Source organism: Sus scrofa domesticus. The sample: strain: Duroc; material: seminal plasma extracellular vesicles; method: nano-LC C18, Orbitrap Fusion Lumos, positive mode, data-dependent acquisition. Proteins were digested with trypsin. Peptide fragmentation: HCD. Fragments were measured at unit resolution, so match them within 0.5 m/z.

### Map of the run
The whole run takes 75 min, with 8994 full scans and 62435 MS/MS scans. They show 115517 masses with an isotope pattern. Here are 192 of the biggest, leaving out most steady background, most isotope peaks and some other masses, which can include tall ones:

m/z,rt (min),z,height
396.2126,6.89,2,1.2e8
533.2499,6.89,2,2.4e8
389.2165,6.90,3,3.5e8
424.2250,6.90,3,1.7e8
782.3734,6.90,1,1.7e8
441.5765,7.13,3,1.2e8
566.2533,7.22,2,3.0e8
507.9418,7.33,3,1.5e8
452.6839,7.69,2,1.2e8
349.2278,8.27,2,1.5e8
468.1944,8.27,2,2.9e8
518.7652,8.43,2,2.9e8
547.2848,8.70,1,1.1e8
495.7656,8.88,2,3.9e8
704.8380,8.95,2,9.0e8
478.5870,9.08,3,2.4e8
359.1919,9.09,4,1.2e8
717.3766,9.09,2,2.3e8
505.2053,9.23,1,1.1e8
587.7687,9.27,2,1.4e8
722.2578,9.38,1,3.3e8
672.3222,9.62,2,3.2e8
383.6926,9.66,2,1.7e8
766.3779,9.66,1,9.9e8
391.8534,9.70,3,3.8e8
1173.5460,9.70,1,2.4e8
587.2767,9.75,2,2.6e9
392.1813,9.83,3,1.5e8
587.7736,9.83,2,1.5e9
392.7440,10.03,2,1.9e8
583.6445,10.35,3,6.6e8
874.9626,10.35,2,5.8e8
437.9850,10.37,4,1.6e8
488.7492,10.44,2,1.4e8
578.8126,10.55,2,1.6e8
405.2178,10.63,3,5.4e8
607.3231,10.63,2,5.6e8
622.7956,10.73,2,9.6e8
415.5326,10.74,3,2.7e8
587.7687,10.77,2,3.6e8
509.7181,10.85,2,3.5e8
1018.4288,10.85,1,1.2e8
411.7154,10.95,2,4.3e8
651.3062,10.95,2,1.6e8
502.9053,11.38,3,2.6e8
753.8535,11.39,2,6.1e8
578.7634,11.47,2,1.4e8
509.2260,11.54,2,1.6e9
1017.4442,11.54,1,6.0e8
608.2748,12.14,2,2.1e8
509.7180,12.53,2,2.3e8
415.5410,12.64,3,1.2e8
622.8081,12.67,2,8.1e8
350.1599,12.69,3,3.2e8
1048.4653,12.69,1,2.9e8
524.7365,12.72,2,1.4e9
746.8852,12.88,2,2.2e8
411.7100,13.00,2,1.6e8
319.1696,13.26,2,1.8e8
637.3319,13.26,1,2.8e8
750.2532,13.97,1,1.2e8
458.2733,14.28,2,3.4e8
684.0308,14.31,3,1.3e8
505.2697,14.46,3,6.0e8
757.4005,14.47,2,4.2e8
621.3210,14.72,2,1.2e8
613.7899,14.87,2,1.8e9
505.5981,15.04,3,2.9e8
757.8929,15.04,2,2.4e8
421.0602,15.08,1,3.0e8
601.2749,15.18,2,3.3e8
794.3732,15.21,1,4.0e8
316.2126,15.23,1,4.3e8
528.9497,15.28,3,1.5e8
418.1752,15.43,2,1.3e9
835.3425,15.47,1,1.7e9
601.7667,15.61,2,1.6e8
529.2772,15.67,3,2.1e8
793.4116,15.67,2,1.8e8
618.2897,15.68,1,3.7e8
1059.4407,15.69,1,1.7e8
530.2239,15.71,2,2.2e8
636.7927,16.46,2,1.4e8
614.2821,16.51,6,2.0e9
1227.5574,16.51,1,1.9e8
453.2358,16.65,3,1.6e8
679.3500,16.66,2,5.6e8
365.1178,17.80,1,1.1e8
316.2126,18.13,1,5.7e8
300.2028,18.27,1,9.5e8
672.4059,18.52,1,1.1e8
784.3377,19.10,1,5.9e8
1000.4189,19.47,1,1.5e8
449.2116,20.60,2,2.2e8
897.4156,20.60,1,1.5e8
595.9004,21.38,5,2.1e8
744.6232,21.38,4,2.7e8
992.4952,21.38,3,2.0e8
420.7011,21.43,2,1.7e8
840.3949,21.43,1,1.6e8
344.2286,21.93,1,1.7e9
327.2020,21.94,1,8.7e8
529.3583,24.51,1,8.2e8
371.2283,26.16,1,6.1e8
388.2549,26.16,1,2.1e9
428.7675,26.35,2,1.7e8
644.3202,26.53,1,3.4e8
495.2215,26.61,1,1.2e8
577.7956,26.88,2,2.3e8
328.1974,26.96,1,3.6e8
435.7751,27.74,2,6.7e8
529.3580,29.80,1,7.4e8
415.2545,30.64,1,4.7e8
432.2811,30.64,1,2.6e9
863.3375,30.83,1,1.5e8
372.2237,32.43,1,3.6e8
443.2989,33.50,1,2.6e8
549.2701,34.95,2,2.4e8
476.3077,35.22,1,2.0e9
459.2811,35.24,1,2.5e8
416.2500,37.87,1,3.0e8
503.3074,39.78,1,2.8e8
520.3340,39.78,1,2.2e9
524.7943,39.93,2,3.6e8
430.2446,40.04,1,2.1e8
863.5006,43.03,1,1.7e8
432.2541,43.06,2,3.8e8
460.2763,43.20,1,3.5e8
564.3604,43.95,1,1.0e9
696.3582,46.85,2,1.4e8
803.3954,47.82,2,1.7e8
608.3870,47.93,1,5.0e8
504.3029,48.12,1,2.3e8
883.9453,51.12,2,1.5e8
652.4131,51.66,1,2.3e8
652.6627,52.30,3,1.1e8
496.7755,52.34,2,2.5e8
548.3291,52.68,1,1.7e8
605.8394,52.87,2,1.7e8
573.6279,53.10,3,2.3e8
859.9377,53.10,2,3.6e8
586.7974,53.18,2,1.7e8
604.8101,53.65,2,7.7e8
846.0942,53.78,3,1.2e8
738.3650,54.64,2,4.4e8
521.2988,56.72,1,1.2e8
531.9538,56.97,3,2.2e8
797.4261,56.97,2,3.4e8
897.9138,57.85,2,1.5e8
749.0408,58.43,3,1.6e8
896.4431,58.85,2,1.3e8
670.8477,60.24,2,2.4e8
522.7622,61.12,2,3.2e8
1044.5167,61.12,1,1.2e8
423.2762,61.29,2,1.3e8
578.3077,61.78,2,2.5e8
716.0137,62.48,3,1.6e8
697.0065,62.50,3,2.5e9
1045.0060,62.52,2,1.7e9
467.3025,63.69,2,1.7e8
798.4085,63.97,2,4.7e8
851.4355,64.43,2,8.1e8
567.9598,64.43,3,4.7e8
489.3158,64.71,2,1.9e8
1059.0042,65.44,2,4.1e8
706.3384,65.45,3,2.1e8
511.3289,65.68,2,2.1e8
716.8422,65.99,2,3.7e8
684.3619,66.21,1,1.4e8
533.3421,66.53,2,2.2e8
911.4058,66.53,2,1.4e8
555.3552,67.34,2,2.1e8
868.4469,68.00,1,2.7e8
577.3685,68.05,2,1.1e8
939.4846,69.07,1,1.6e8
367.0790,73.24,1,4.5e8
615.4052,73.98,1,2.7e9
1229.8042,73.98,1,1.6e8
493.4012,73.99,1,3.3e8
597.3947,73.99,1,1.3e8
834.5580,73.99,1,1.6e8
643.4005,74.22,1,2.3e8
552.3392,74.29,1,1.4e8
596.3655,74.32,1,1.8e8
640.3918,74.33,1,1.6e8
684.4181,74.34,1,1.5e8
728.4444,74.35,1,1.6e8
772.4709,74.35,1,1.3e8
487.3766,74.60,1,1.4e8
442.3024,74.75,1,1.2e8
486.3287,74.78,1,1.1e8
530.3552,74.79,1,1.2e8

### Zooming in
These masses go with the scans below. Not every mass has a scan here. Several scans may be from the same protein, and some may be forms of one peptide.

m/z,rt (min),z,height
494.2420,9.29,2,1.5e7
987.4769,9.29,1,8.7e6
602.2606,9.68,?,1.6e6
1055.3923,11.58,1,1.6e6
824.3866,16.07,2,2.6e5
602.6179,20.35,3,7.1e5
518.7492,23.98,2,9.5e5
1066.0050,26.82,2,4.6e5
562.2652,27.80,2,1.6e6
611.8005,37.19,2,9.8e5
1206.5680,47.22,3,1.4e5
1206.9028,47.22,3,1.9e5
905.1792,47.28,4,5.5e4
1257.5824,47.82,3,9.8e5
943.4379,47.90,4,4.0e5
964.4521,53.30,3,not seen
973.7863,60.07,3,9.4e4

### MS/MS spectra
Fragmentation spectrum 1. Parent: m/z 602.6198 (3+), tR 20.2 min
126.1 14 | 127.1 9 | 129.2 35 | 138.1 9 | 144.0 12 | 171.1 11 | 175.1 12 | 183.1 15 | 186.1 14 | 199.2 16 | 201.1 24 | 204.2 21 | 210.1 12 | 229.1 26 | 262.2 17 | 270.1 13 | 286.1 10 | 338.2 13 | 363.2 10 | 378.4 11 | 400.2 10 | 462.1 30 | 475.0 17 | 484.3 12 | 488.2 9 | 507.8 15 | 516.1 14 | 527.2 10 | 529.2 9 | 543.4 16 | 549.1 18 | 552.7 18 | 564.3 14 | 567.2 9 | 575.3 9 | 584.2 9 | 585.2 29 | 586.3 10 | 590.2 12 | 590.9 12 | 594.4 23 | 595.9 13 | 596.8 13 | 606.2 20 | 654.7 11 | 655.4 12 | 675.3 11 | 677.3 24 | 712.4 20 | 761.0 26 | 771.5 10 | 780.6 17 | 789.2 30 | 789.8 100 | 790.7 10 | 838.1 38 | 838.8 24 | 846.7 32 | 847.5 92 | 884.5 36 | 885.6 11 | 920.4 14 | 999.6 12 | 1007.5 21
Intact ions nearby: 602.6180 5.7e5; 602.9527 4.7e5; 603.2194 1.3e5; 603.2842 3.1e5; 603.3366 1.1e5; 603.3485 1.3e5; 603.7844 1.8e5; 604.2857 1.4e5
Explained peaks: y1 +R 175.1, y2 +S 262.2, y9 2+ 488.2, y10 2+ +Q 552.7, y11 2+ +S 595.9, y15 2+ 789.8, y16 2+ +P 838.1, a2 199.2, y6-H2O or b11-H2O 2+ 590.2
Peptide call: EPDDSASQRNPAFAGSR as its M+1 isotope
Confidence in the match: 0.65
Lower-ranked matches: other, 0.35
Source protein: Transmembrane channel-like protein (TMC5, A0A8D0YRW2), if the peptide is right

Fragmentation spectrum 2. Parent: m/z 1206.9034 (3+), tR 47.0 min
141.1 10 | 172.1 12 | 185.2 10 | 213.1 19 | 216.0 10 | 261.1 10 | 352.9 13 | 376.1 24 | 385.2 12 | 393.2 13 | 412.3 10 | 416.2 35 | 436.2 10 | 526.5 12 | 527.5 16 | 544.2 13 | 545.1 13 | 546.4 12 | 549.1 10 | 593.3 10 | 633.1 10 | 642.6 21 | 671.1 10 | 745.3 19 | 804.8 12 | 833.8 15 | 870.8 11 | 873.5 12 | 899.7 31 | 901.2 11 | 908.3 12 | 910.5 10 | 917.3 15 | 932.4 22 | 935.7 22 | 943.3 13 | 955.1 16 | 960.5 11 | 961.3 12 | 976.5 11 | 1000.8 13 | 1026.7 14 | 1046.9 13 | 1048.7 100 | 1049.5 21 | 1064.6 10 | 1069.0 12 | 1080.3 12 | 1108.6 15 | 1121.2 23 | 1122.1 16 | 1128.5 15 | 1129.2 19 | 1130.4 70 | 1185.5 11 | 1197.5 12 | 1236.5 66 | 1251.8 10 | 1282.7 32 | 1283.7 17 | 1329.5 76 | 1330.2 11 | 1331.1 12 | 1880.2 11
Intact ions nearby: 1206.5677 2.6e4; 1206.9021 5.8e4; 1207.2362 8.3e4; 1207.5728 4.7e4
Explained peaks: y4 416.2, y5 +Q 544.2, y7 +SN 745.3, y8 +K 873.5, y11 +PSA 1128.5, y12 +G 1185.5, y12 2+ 593.3, y13 +P 1282.7, y22 2+ 1048.7, y23 2+ +Y 1130.4, y27 2+ 1329.5, b2 +TN 216.0, b9 961.3, y23-H2O 2+ 1121.2, b9-H2O 943.3, y25 2+ or b25-H2O 2+ 1236.5, y13 isotope 1283.7
Peptide call: TNPDYLGSLGEPDYPGAQGNTTSPGPSAKSNQPGSR as its M+1 isotope
Confidence in the match: 0.80
Lower-ranked matches: TNPDYLGSLGEPDYPGAQGN[Deamidated]TTSPGPSAKSNQPGSR, 0.05
The extra dalton could be deamidation or an isotope peak.
Source protein: Transmembrane channel-like protein (TMC5, A0A8D0YRW2)

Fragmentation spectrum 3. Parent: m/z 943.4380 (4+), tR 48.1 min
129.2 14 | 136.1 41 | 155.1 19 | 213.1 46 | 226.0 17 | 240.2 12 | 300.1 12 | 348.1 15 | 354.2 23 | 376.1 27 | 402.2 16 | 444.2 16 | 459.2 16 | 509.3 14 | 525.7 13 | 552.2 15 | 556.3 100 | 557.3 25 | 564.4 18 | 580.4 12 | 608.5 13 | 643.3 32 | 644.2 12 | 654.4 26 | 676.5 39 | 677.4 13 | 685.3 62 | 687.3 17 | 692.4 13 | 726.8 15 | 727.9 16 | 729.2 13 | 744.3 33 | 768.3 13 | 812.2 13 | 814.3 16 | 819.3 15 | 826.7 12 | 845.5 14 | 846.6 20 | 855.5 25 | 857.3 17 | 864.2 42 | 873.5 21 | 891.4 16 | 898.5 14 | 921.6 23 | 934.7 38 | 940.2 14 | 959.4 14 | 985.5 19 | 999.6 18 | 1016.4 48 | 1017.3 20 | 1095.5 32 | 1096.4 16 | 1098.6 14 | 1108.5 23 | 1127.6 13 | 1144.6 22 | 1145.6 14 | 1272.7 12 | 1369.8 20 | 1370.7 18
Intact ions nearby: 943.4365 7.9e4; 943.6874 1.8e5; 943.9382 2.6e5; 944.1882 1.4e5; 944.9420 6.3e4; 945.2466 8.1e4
Explained peaks: y4 402.2, y5 +G 459.2, y6 +P 556.3, y7 +S 643.3, y8 +T 744.3, y9 +T 845.5, y10 +N 959.4, y11 +G 1016.4, y12 +Q 1144.6, y13 2+ +A 608.5, y14 +G 1272.7, y15 +P 1369.8, y15 2+ 685.3, b5 509.3, b6 +A 580.4, b11 1095.5, b13 2+ +PD 654.4, b17 2+ 864.2, y11-NH3 999.6, a6 552.2, imm(Y) 136.1, y6 isotope 557.3, y7 isotope 644.2, y11 isotope 1017.3, b11 isotope 1096.4, y12 isotope 1145.6, y15 isotope 1370.7
Peptide call: SSGNYAGSRTNPDYLGSLGEPDYPGAQGNTTSPGPSAK
Confidence in the match: 0.90
Lower-ranked matches: none found
Source protein: Transmembrane channel-like protein (TMC5, A0A8D0YRW2)

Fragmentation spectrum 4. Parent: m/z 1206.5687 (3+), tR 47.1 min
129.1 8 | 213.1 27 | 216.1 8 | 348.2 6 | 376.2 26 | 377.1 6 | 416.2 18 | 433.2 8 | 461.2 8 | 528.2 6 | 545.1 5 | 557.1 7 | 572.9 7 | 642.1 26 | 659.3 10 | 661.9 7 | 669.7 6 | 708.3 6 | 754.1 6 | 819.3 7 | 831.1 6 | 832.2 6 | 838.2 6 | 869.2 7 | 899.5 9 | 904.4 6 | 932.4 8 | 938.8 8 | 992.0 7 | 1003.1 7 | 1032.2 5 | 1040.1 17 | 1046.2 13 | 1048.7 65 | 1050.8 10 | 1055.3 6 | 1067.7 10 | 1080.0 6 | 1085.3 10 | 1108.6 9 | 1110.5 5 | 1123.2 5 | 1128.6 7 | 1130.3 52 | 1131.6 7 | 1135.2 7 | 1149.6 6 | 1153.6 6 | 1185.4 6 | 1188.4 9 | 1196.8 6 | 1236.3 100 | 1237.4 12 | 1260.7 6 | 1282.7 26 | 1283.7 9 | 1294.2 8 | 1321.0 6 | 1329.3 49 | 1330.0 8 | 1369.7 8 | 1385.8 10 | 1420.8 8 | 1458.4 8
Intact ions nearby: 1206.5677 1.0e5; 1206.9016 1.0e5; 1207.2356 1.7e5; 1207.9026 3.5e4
Explained peaks: y4 416.2, y11 1128.6, y13 +PG 1282.7, y14 +S 1369.7, y22 2+ 1048.7, y23 2+ +Y 1130.3, y25 2+ +PD 1236.3, y27 2+ +GE 1329.3, y28 2+ +L 1385.8, b2 +TN 216.1, b26 2+ 1294.2, y11-H2O 1110.5, y13 2+ or y20-H2O 3+ 642.1, y13 isotope 1283.7
Peptide call: TNPDYLGSLGEPDYPGAQGNTTSPGPSAKSNQPGSR
Confidence in the match: 0.90
Lower-ranked matches: none found
Source protein: Transmembrane channel-like protein (TMC5, A0A8D0YRW2)

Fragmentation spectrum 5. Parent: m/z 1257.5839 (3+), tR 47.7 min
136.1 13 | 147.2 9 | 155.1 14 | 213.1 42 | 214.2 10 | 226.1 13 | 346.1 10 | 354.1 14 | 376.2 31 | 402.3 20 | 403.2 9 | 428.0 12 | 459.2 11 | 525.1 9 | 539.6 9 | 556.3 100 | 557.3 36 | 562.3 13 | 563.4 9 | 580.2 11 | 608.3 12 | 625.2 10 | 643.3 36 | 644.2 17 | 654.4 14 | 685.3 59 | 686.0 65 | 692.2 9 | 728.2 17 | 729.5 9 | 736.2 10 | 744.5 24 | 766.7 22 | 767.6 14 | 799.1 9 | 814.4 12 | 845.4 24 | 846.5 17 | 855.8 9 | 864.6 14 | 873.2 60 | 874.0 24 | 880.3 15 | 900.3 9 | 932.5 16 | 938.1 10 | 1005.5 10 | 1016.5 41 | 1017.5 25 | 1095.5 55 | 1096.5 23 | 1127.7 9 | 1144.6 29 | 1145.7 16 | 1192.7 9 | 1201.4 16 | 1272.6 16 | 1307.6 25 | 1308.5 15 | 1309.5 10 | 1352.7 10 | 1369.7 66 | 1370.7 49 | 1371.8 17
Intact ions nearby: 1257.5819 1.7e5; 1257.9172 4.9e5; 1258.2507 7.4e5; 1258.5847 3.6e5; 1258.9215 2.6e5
The same neutral mass as scan 3, at another charge and at about the same time. Recurring here: that scan's y8, y9, y11, y12, y13 2+, y14, y15 and y15 2+.
Explained peaks: y1 +K 147.2, y4 +PSA 402.3, y5 +G 459.2, y6 +P 556.3, y7 +S 643.3, y8 +T 744.5, y9 +T 845.4, y11 +GN 1016.5, y12 +Q 1144.6, y13 2+ +A 608.3, y14 +G 1272.6, y15 +P 1369.7, y15 2+ 685.3, y18 2+ +PDY 873.2, b4 346.1, b6 +YA 580.2, b9 +GSR 880.3, b11 +TN 1095.5, b13 +PD 1307.6, b13 2+ 654.4, b17 2+ 864.6, b23 2+ 1201.4, b6-H2O 562.3, b23-H2O 2+ or b12 1192.7, imm(Y) 136.1, y6 isotope 557.3, y7 isotope 644.2, y11 isotope 1017.5, b11 isotope 1096.5, y12 isotope 1145.7, b13 isotope 1308.5, y15 isotope 1370.7
Peptide call: SSGNYAGSRTNPDYLGSLGEPDYPGAQGNTTSPGPSAK
Confidence in the match: 0.99
Lower-ranked matches: none found
Source protein: Transmembrane channel-like protein (TMC5, A0A8D0YRW2)

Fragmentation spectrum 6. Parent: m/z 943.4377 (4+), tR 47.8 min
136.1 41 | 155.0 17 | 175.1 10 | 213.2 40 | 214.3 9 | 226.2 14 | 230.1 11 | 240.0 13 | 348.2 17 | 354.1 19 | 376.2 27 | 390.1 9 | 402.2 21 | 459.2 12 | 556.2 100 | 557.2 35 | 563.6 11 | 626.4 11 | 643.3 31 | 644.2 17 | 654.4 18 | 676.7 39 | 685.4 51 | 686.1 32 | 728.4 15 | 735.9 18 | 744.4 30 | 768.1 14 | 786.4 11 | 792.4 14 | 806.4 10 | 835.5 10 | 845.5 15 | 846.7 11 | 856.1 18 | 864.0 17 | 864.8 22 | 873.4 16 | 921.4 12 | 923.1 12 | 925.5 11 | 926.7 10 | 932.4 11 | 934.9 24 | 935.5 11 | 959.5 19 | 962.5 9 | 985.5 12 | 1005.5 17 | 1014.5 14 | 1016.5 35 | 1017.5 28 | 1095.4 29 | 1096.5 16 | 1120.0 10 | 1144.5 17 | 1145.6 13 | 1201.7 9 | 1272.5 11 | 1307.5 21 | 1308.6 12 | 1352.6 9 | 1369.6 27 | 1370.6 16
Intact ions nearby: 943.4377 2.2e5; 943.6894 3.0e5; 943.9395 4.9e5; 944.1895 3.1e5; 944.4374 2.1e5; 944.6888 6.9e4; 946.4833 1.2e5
Same precursor as scan 3 and at about the same time. The peaks in common include that scan's y8, y9, y10, y11, y12, y14, y15 and y15 2+.
Explained peaks: y4 402.2, y5 +G 459.2, y5 2+ 230.1, y6 +P 556.2, y7 +S 643.3, y8 +T 744.4, y9 +T 845.5, y10 +N 959.5, y11 +G 1016.5, y12 +Q 1144.5, y14 +GA 1272.5, y15 +P 1369.6, y15 2+ 685.4, b2 +SS 175.1, b11 1095.4, b13 +PD 1307.5, b13 2+ 654.4, b14 2+ +Y 735.9, b15 2+ +L 792.4, b22 2+ 1120.0, b23 2+ +Y 1201.7, y15-NH3 1352.6, imm(Y) 136.1, y6 isotope 557.2, y7 isotope 644.2, y11 isotope 1017.5, b11 isotope 1096.5, y12 isotope 1145.6, b13 isotope 1308.6, y15 isotope 1370.6
Peptide call: SSGNYAGSRTNPDYLGSLGEPDYPGAQGNTTSPGPSAK
Confidence in the match: 0.90
Lower-ranked matches: none found
Source protein: Transmembrane channel-like protein (TMC5, A0A8D0YRW2)

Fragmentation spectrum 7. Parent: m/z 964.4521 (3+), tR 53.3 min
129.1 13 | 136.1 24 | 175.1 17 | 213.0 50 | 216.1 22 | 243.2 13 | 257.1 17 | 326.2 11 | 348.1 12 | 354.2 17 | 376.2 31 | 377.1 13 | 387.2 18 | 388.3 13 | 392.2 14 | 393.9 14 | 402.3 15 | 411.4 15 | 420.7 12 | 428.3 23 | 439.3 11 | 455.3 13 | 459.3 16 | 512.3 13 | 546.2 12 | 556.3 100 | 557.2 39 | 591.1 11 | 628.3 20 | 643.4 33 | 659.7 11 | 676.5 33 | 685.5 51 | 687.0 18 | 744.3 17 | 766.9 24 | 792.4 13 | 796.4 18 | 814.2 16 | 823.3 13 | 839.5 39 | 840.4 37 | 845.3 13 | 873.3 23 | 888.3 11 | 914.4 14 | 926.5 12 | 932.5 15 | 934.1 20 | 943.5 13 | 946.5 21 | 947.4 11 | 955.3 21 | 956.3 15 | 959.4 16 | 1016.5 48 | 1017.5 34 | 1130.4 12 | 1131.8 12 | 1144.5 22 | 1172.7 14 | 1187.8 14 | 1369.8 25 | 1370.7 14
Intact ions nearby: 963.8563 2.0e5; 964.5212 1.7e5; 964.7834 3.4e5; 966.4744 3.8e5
Relative to scan 4, the neutral mass is about 726.35 Da lighter. The peaks in common include that scan's b2. Moved by the same mass, divided by the ion's charge: that scan's y11 to 402.3 (y4 here), y13 to 556.3 (y6 here), y14 to 643.4 (y7 here), y22 2+ to 685.5 (y15 2+ here), y23 2+ to 766.9 (y16 2+ here).
Explained peaks: y4 402.3, y5 +G 459.3, y6 +P 556.3, y7 +S 643.4, y9 +TT 845.3, y10 +N 959.4, y11 +G 1016.5, y12 +Q 1144.5, y15 +PGA 1369.8, y15 2+ 685.5, y16 2+ +Y 766.9, y18 2+ +PD 873.3, b2 +TN 216.1, b4 +PD 428.3, b5 +Y 591.1, y1-H2O 129.1, y15-H2O 2+ 676.5, b9-H2O 943.5, y8 or b7-NH3 744.3, imm(Y) 136.1, y6 isotope 557.2, y11 isotope 1017.5, y15 isotope 1370.7
Peptide call: TNPDYLGSLGEPDYPGAQGNTTSPGPSAK
Confidence in the match: 0.99
Lower-ranked matches: none found
Source protein: Transmembrane channel-like protein (TMC5, A0A8D0YRW2)

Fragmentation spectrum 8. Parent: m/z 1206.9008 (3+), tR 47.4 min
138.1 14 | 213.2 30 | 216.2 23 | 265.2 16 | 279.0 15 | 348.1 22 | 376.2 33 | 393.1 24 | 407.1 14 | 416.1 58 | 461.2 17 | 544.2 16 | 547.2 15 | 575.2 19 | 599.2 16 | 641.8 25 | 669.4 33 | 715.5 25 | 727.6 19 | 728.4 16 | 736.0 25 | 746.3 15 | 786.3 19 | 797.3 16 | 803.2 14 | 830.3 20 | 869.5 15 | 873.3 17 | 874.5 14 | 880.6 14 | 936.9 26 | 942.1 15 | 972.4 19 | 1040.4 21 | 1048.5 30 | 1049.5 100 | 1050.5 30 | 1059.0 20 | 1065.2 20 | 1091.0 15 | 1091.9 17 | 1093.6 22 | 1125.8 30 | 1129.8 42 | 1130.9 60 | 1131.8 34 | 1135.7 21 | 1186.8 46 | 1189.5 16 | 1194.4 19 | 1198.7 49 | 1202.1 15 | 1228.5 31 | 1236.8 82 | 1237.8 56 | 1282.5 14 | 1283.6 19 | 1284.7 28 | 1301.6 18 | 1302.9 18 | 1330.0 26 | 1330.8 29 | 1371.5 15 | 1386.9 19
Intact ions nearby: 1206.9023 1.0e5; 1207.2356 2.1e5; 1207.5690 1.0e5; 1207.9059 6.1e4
Explained peaks: y4 416.1, y5 +Q 544.2, y8 +KSN 873.3, y13 1282.5, y13 2+ 641.8, y15 2+ +TS 736.0, y22 2+ 1048.5, y30 3+ 972.4, b2 +TN 216.2, b8-H2O 830.3
Peptide call: TNPDYLGSLGEPDYPGAQGNTTSPGPSAKSNQPGSR as its M+1 isotope
Confidence in the match: 0.50
Lower-ranked matches: TNPDYLGSLGEPDYPGAQGNTTSPGPSAKSN[Deamidated]QPGSR, 0.25; TNPDYLGSLGEPDYPGAQGN[Deamidated]TTSPGPSAKSNQPGSR, 0.10; other, 0.15
Source protein: Transmembrane channel-like protein (TMC5, A0A8D0YRW2)

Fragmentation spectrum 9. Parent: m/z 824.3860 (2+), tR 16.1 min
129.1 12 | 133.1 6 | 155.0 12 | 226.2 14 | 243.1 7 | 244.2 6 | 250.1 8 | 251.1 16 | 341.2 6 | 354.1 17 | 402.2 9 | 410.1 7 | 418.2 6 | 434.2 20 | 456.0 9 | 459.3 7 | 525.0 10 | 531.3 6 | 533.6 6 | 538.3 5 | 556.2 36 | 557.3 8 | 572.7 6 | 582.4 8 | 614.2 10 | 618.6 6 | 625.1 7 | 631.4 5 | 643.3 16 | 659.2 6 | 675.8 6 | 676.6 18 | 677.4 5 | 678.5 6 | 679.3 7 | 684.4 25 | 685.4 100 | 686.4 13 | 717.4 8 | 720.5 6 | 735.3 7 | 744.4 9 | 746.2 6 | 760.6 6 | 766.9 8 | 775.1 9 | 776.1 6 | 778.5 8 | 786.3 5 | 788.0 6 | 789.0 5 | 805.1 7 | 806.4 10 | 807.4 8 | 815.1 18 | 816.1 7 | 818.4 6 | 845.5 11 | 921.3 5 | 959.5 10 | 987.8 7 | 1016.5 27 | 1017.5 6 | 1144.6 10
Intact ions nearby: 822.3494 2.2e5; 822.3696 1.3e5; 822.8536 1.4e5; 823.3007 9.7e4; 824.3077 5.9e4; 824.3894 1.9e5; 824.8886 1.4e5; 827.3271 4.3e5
Relative to scan 7, this peptide measures about 1243.58 Da lighter. Recurring here: that scan's y6, y7, y9, y10, y11, y12, y15 2+ and y16 2+.
Explained peaks: y4 402.2, y5 +G 459.3, y6 +P 556.2, y7 +S 643.3, y8 +T 744.4, y9 +T 845.5, y10 +N 959.5, y11 +G 1016.5, y12 +Q 1144.6, y12 2+ 572.7, y15 2+ +PGA 685.4, y16 2+ +Y 766.9, y1-H2O 129.1, y6-H2O 538.3, b6-H2O 614.2, b8-NH3 786.3, a2 251.1, y6 isotope 557.3, y11 isotope 1017.5
Peptide call: DYPGAQGNTTSPGPSAK
Confidence in the match: 0.99
Lower-ranked matches: none found
Source protein: Transmembrane channel-like protein (TMC5, A0A8D0YRW2)

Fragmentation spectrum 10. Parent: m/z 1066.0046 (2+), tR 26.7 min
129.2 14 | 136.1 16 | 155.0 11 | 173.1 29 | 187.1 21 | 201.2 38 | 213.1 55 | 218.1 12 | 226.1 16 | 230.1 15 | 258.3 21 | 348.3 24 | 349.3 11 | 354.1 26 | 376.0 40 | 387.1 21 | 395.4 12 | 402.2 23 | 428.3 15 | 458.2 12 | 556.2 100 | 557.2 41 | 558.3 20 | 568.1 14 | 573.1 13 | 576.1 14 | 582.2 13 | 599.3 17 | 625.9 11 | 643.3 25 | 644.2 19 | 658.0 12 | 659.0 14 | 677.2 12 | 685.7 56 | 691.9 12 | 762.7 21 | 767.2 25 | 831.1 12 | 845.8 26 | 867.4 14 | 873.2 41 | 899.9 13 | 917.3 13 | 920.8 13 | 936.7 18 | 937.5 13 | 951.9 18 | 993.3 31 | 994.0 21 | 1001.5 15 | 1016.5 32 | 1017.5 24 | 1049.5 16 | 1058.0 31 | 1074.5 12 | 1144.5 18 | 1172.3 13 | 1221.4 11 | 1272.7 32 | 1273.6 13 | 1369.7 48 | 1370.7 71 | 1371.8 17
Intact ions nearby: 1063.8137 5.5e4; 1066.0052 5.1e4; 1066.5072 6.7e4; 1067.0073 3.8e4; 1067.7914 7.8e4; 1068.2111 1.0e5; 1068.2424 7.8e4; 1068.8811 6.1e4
Compared with scan 9, this peptide measures about 483.24 Da heavier. Recurring here: scan 9's y4, y6, y7, y11, y12 and y15 2+.
Explained peaks: y2 +AK 218.1, y4 +PS 402.2, y6 +PG 556.2, y7 +S 643.3, y11 1016.5, y12 +Q 1144.5, y14 +GA 1272.7, y15 +P 1369.7, y15 2+ 685.7, y18 2+ +PDY 873.2, b2 +SL 201.2, b3 +G 258.3, b4 +E 387.1, b6 +PD 599.3, y1-H2O 129.2, b14-NH3 1370.7, a2 173.1, a3 230.1, prec-NH3 2+ 1058.0, imm(Y) 136.1, y6 isotope 557.2, y11 isotope 1017.5, y14 isotope 1273.6, b14-NH3 isotope 1371.8
Peptide call: SLGEPDYPGAQGNTTSPGPSAK
Confidence in the match: 0.99
Lower-ranked matches: none found
Source protein: Transmembrane channel-like protein (TMC5, A0A8D0YRW2)

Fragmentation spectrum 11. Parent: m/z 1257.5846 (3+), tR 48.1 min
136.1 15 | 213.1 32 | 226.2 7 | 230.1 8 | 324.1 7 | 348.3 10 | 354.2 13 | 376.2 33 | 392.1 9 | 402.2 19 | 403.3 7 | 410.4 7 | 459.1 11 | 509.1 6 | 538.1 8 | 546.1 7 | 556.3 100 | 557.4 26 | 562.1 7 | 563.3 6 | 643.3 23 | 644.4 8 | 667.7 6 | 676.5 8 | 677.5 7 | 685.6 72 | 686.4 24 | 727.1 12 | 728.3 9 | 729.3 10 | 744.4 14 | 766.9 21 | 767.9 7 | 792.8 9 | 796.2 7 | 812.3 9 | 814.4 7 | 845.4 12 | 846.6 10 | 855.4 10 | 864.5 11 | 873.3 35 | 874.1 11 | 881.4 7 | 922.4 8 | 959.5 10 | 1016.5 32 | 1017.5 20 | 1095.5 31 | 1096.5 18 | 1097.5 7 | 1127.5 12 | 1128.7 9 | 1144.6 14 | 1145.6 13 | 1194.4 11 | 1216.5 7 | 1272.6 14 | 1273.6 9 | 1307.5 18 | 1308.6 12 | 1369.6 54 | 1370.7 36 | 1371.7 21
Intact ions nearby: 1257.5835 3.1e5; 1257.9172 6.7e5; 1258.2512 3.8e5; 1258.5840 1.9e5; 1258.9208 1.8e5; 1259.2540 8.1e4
Same precursor as scan 5 and at about the same time. Shared peaks include that scan's y8, y9, y11, y12, y14, y15, y15 2+ and y18 2+.
Explained peaks: y4 402.2, y5 +G 459.1, y5 2+ 230.1, y6 +P 556.3, y7 +S 643.3, y8 +T 744.4, y9 +T 845.4, y10 +N 959.5, y11 +G 1016.5, y12 +Q 1144.6, y14 +GA 1272.6, y15 +P 1369.6, y15 2+ 685.6, y16 2+ +Y 766.9, y18 2+ +PD 873.3, b5 509.1, b11 1095.5, b13 +PD 1307.5, b15 2+ +YL 792.8, b17 2+ +GS 864.5, y12-NH3 1127.5, imm(Y) 136.1, y4 isotope 403.3, y6 isotope 557.4, y7 isotope 644.4, y11 isotope 1017.5, b11 isotope 1096.5, y12-NH3 isotope 1128.7, y12 isotope 1145.6, y14 isotope 1273.6, b13 isotope 1308.6, y15 isotope 1370.7
Peptide call: SSGNYAGSRTNPDYLGSLGEPDYPGAQGNTTSPGPSAK
Confidence in the match: 0.90
Lower-ranked matches: none found
Source protein: Transmembrane channel-like protein (TMC5, A0A8D0YRW2)

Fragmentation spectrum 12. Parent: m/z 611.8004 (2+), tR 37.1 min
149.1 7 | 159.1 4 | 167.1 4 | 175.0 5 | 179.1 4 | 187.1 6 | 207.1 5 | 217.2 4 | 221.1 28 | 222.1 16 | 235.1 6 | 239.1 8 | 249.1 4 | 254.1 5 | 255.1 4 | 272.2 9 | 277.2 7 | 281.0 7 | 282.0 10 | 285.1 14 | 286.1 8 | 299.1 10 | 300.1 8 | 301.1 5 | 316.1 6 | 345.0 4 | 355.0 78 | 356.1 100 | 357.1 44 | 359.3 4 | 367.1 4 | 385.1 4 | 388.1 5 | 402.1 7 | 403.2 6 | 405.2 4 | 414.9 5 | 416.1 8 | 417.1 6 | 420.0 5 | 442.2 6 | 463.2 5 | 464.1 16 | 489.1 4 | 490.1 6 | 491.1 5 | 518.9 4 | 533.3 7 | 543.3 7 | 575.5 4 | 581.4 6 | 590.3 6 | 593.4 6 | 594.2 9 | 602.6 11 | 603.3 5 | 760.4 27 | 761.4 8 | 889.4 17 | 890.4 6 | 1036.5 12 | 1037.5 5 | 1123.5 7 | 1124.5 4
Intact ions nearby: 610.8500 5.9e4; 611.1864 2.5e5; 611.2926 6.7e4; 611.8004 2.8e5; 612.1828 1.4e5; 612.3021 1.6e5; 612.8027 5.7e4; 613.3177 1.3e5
Explained peaks: y1 +R 175.0, y2 +P 272.2, y4 +GL 442.2, y5 +T 543.3, y7 +GC[Carbamidomethyl] 760.4, y8 +E 889.4, y9 +F 1036.5, y10 +S 1123.5, b2 +VS 187.1, b4 +FE 463.2, y2-H2O 254.1, b3-H2O 316.1, a2 159.1, prec-H2O 2+ 602.6, y7 isotope 761.4, y8 isotope 890.4, y9 isotope 1037.5, y10 isotope 1124.5
Peptide call: VSFEGC[Carbamidomethyl]TGLPR
Confidence in the match: 0.99
Lower-ranked matches: none found
Source protein: Cadherin-1 (CDH1, A0A8D0IE33)

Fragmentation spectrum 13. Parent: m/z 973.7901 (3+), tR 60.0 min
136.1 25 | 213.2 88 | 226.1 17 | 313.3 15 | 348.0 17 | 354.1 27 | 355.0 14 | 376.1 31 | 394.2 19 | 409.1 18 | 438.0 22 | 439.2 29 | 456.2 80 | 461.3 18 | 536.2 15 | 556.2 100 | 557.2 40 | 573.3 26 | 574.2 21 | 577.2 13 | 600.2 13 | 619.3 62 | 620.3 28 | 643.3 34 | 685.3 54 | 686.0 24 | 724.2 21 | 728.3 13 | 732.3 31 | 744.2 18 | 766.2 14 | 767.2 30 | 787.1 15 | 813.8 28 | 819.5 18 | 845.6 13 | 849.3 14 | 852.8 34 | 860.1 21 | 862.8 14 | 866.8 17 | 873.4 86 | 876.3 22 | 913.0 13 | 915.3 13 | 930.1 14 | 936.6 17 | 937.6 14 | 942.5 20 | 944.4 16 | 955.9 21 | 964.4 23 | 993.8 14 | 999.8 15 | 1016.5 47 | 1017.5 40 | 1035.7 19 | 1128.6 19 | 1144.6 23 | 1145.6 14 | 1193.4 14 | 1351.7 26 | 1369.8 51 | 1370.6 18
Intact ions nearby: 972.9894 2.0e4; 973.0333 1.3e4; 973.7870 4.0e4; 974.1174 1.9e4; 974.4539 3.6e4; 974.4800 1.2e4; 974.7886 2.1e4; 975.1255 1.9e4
Compared with scan 7, the neutral mass is about 28.01 Da heavier. Recurring here: that scan's y6, y7, y11, y12, y15, y15 2+, y16 2+ and y18 2+. Shifted by that mass: scan 7's b4 to 456.2, b5 to 619.3.
Explained peaks: y6 556.2, y7 +S 643.3, y8 +T 744.2, y11 +GNT 1016.5, y12 +Q 1144.6, y15 +PGA 1369.8, y15 2+ 685.3, y16 2+ +Y 767.2, y18 2+ +PD 873.4, b4 456.2, b5 +Y 619.3, b6 +L 732.3, b8 +GS 876.3, b16 2+ 852.8, b27 2+ 1351.7, y10-NH3 942.5, b2-H2O 226.1, b4-NH3 439.2, imm(Y) 136.1, y6 isotope 557.2, b5 isotope 620.3, y12 isotope 1145.6, y15 isotope 1370.6
Peptide call: [Formyl]-TNPDYLGSLGEPDYPGAQGNTTSPGPSAK
Confidence in the match: 0.85
Lower-ranked matches: other, 0.15
Source protein: Transmembrane channel-like protein (TMC5, A0A8D0YRW2)

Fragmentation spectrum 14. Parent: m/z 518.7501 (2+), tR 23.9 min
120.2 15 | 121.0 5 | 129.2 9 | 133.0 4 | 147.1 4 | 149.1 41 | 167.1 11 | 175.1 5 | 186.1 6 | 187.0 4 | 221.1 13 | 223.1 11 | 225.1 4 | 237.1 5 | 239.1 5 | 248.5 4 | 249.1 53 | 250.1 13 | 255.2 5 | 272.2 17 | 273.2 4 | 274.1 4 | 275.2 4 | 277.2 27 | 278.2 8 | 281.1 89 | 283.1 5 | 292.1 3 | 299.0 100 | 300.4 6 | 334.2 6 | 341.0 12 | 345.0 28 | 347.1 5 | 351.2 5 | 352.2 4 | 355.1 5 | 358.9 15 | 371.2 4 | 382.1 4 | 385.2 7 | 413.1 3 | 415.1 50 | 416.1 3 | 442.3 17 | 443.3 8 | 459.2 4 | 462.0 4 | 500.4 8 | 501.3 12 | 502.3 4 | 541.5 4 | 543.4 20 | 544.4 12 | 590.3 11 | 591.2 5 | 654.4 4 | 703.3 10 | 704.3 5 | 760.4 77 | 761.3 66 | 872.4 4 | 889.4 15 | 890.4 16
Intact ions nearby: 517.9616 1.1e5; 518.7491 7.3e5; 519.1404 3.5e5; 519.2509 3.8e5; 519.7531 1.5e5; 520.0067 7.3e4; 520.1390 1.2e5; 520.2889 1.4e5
Relative to scan 12, the neutral mass is about 186.10 Da lighter. The peaks in common include scan 12's y1, y2, y4, y5, y7 and y8. Shifted by that mass: that scan's b4 to 277.2 (b2 here).
Explained peaks: y1 +R 175.1, y2 +P 272.2, y3 +L 385.2, y4 +G 442.3, y5 +T 543.4, y6 +C[Carbamidomethyl] 703.3, y7 +G 760.4, y8 +E 889.4, b2 +FE 277.2, b3 +G 334.2, y2-NH3 255.2, y8-NH3 872.4, a2 249.1, y6 isotope 704.3
Peptide call: FEGC[Carbamidomethyl]TGLPR
Confidence in the match: 0.99
Lower-ranked matches: none found
Source protein: Cadherin-1 (CDH1, A0A8D0IE33)

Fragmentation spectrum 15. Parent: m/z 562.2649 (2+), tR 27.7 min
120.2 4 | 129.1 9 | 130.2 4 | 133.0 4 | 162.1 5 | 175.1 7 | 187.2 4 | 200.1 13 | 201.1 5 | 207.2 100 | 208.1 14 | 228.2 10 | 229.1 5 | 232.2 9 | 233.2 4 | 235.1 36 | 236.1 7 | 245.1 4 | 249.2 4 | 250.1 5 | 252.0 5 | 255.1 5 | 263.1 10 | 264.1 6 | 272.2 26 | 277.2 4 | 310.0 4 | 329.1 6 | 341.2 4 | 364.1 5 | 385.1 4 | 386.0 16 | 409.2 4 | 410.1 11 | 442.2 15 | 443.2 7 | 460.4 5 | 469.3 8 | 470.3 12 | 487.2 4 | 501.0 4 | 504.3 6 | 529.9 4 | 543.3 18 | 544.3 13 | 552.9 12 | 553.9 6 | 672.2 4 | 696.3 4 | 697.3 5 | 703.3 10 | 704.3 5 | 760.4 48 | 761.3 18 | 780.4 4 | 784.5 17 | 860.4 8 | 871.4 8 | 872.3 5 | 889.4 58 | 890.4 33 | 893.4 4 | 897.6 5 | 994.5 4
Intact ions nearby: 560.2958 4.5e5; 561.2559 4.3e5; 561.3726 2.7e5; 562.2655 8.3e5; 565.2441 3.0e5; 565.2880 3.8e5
Compared with scan 14, this peptide measures about 87.03 Da heavier. The peaks in common include that scan's y1, y2, y3, y4, y5, y6, y7 and y8. Moved by the same mass: scan 14's b2 to 364.1 (b3 here).
Explained peaks: y1 +R 175.1, y2 +P 272.2, y3 +L 385.1, y4 +G 442.2, y5 +T 543.3, y6 +C[Carbamidomethyl] 703.3, y7 +G 760.4, y8 +E 889.4, b2 +SF 235.1, b3 +E 364.1, y2-NH3 255.1, y5-H2O 2+ 263.1, y8-H2O 871.4, a2 207.2, y6 isotope 704.3, y7 isotope 761.3, y8 isotope 890.4
Peptide call: SFEGC[Carbamidomethyl]TGLPR
Confidence in the match: 0.99
Lower-ranked matches: none found
Source protein: Cadherin-1 (CDH1, A0A8D0IE33)

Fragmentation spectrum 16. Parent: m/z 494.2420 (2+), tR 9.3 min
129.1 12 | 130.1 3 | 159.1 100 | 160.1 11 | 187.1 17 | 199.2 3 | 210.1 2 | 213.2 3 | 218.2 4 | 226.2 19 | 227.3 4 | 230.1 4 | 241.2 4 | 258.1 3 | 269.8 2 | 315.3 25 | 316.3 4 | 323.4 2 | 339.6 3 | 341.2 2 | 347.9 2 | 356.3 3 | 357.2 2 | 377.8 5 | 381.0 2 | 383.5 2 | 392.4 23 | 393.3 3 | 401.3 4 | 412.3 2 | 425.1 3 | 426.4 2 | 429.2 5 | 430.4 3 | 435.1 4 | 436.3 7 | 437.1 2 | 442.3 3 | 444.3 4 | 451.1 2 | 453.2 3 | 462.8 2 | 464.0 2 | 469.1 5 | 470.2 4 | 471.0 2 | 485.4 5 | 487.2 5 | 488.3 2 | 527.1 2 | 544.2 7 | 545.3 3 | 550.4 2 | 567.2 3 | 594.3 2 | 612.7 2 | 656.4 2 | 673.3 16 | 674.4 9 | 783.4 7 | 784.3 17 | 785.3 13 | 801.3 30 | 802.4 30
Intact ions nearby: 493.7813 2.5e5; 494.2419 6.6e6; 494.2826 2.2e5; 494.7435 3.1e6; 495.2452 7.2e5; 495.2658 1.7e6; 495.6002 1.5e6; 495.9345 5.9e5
Explained peaks: y2 +KA 218.2, y4 +NP 429.2, y5 +D 544.2, y7 +QE 801.3, b2 +SV 187.1, b4 +QE 444.3, y7-H2O 783.4, y7-NH3 784.3, y7-H2O 2+ 392.4, a2 159.1, y3 or b3 315.3, y6 or b6 673.3, y5 isotope 545.3
Peptide call: SVQEDNPKA
Confidence in the match: 0.99
Lower-ranked matches: none found
Source protein: Transmembrane channel-like protein (TMC5, A0A8D0YRW2)

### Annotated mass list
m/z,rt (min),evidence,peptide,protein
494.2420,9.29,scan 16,SVQEDNPKA,TMC5
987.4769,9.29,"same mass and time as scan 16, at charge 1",SVQEDNPKA,TMC5
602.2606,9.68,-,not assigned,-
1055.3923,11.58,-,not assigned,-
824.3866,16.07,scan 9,DYPGAQGNTTSPGPSAK,TMC5
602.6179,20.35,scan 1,EPDDSASQRNPAFAGSR as its M+1 isotope (uncertain),"TMC5, if the peptide is right"
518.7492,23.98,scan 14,FEGC[Carbamidomethyl]TGLPR,CDH1
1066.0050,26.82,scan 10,SLGEPDYPGAQGNTTSPGPSAK,TMC5
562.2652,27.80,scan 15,SFEGC[Carbamidomethyl]TGLPR,CDH1
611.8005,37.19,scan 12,VSFEGC[Carbamidomethyl]TGLPR,CDH1
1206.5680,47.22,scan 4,TNPDYLGSLGEPDYPGAQGNTTSPGPSAKSNQPGSR,TMC5
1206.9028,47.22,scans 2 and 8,TNPDYLGSLGEPDYPGAQGNTTSPGPSAKSNQPGSR as its M+1 isotope (uncertain),TMC5
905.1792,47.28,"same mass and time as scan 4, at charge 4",TNPDYLGSLGEPDYPGAQGNTTSPGPSAKSNQPGSR,TMC5
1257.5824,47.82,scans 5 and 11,SSGNYAGSRTNPDYLGSLGEPDYPGAQGNTTSPGPSAK,TMC5
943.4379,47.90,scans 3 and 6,SSGNYAGSRTNPDYLGSLGEPDYPGAQGNTTSPGPSAK,TMC5
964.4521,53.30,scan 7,TNPDYLGSLGEPDYPGAQGNTTSPGPSAK,TMC5
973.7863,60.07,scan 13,[Formyl]-TNPDYLGSLGEPDYPGAQGNTTSPGPSAK,TMC5

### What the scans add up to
- Scans 2, 3, 4, 5, 6, 7, 8, 9, 10, 11, 13 and 16: 6 peptides of Transmembrane channel-like protein (TMC5, A0A8D0YRW2). These scans cover residues 141-185 and 995-1003 of its 1003 residues. Scan 1 may belong here too.
- Scans 12, 14 and 15: 3 peptides of Cadherin-1 (CDH1, A0A8D0IE33). These scans cover residues 97-107 of its 925 residues.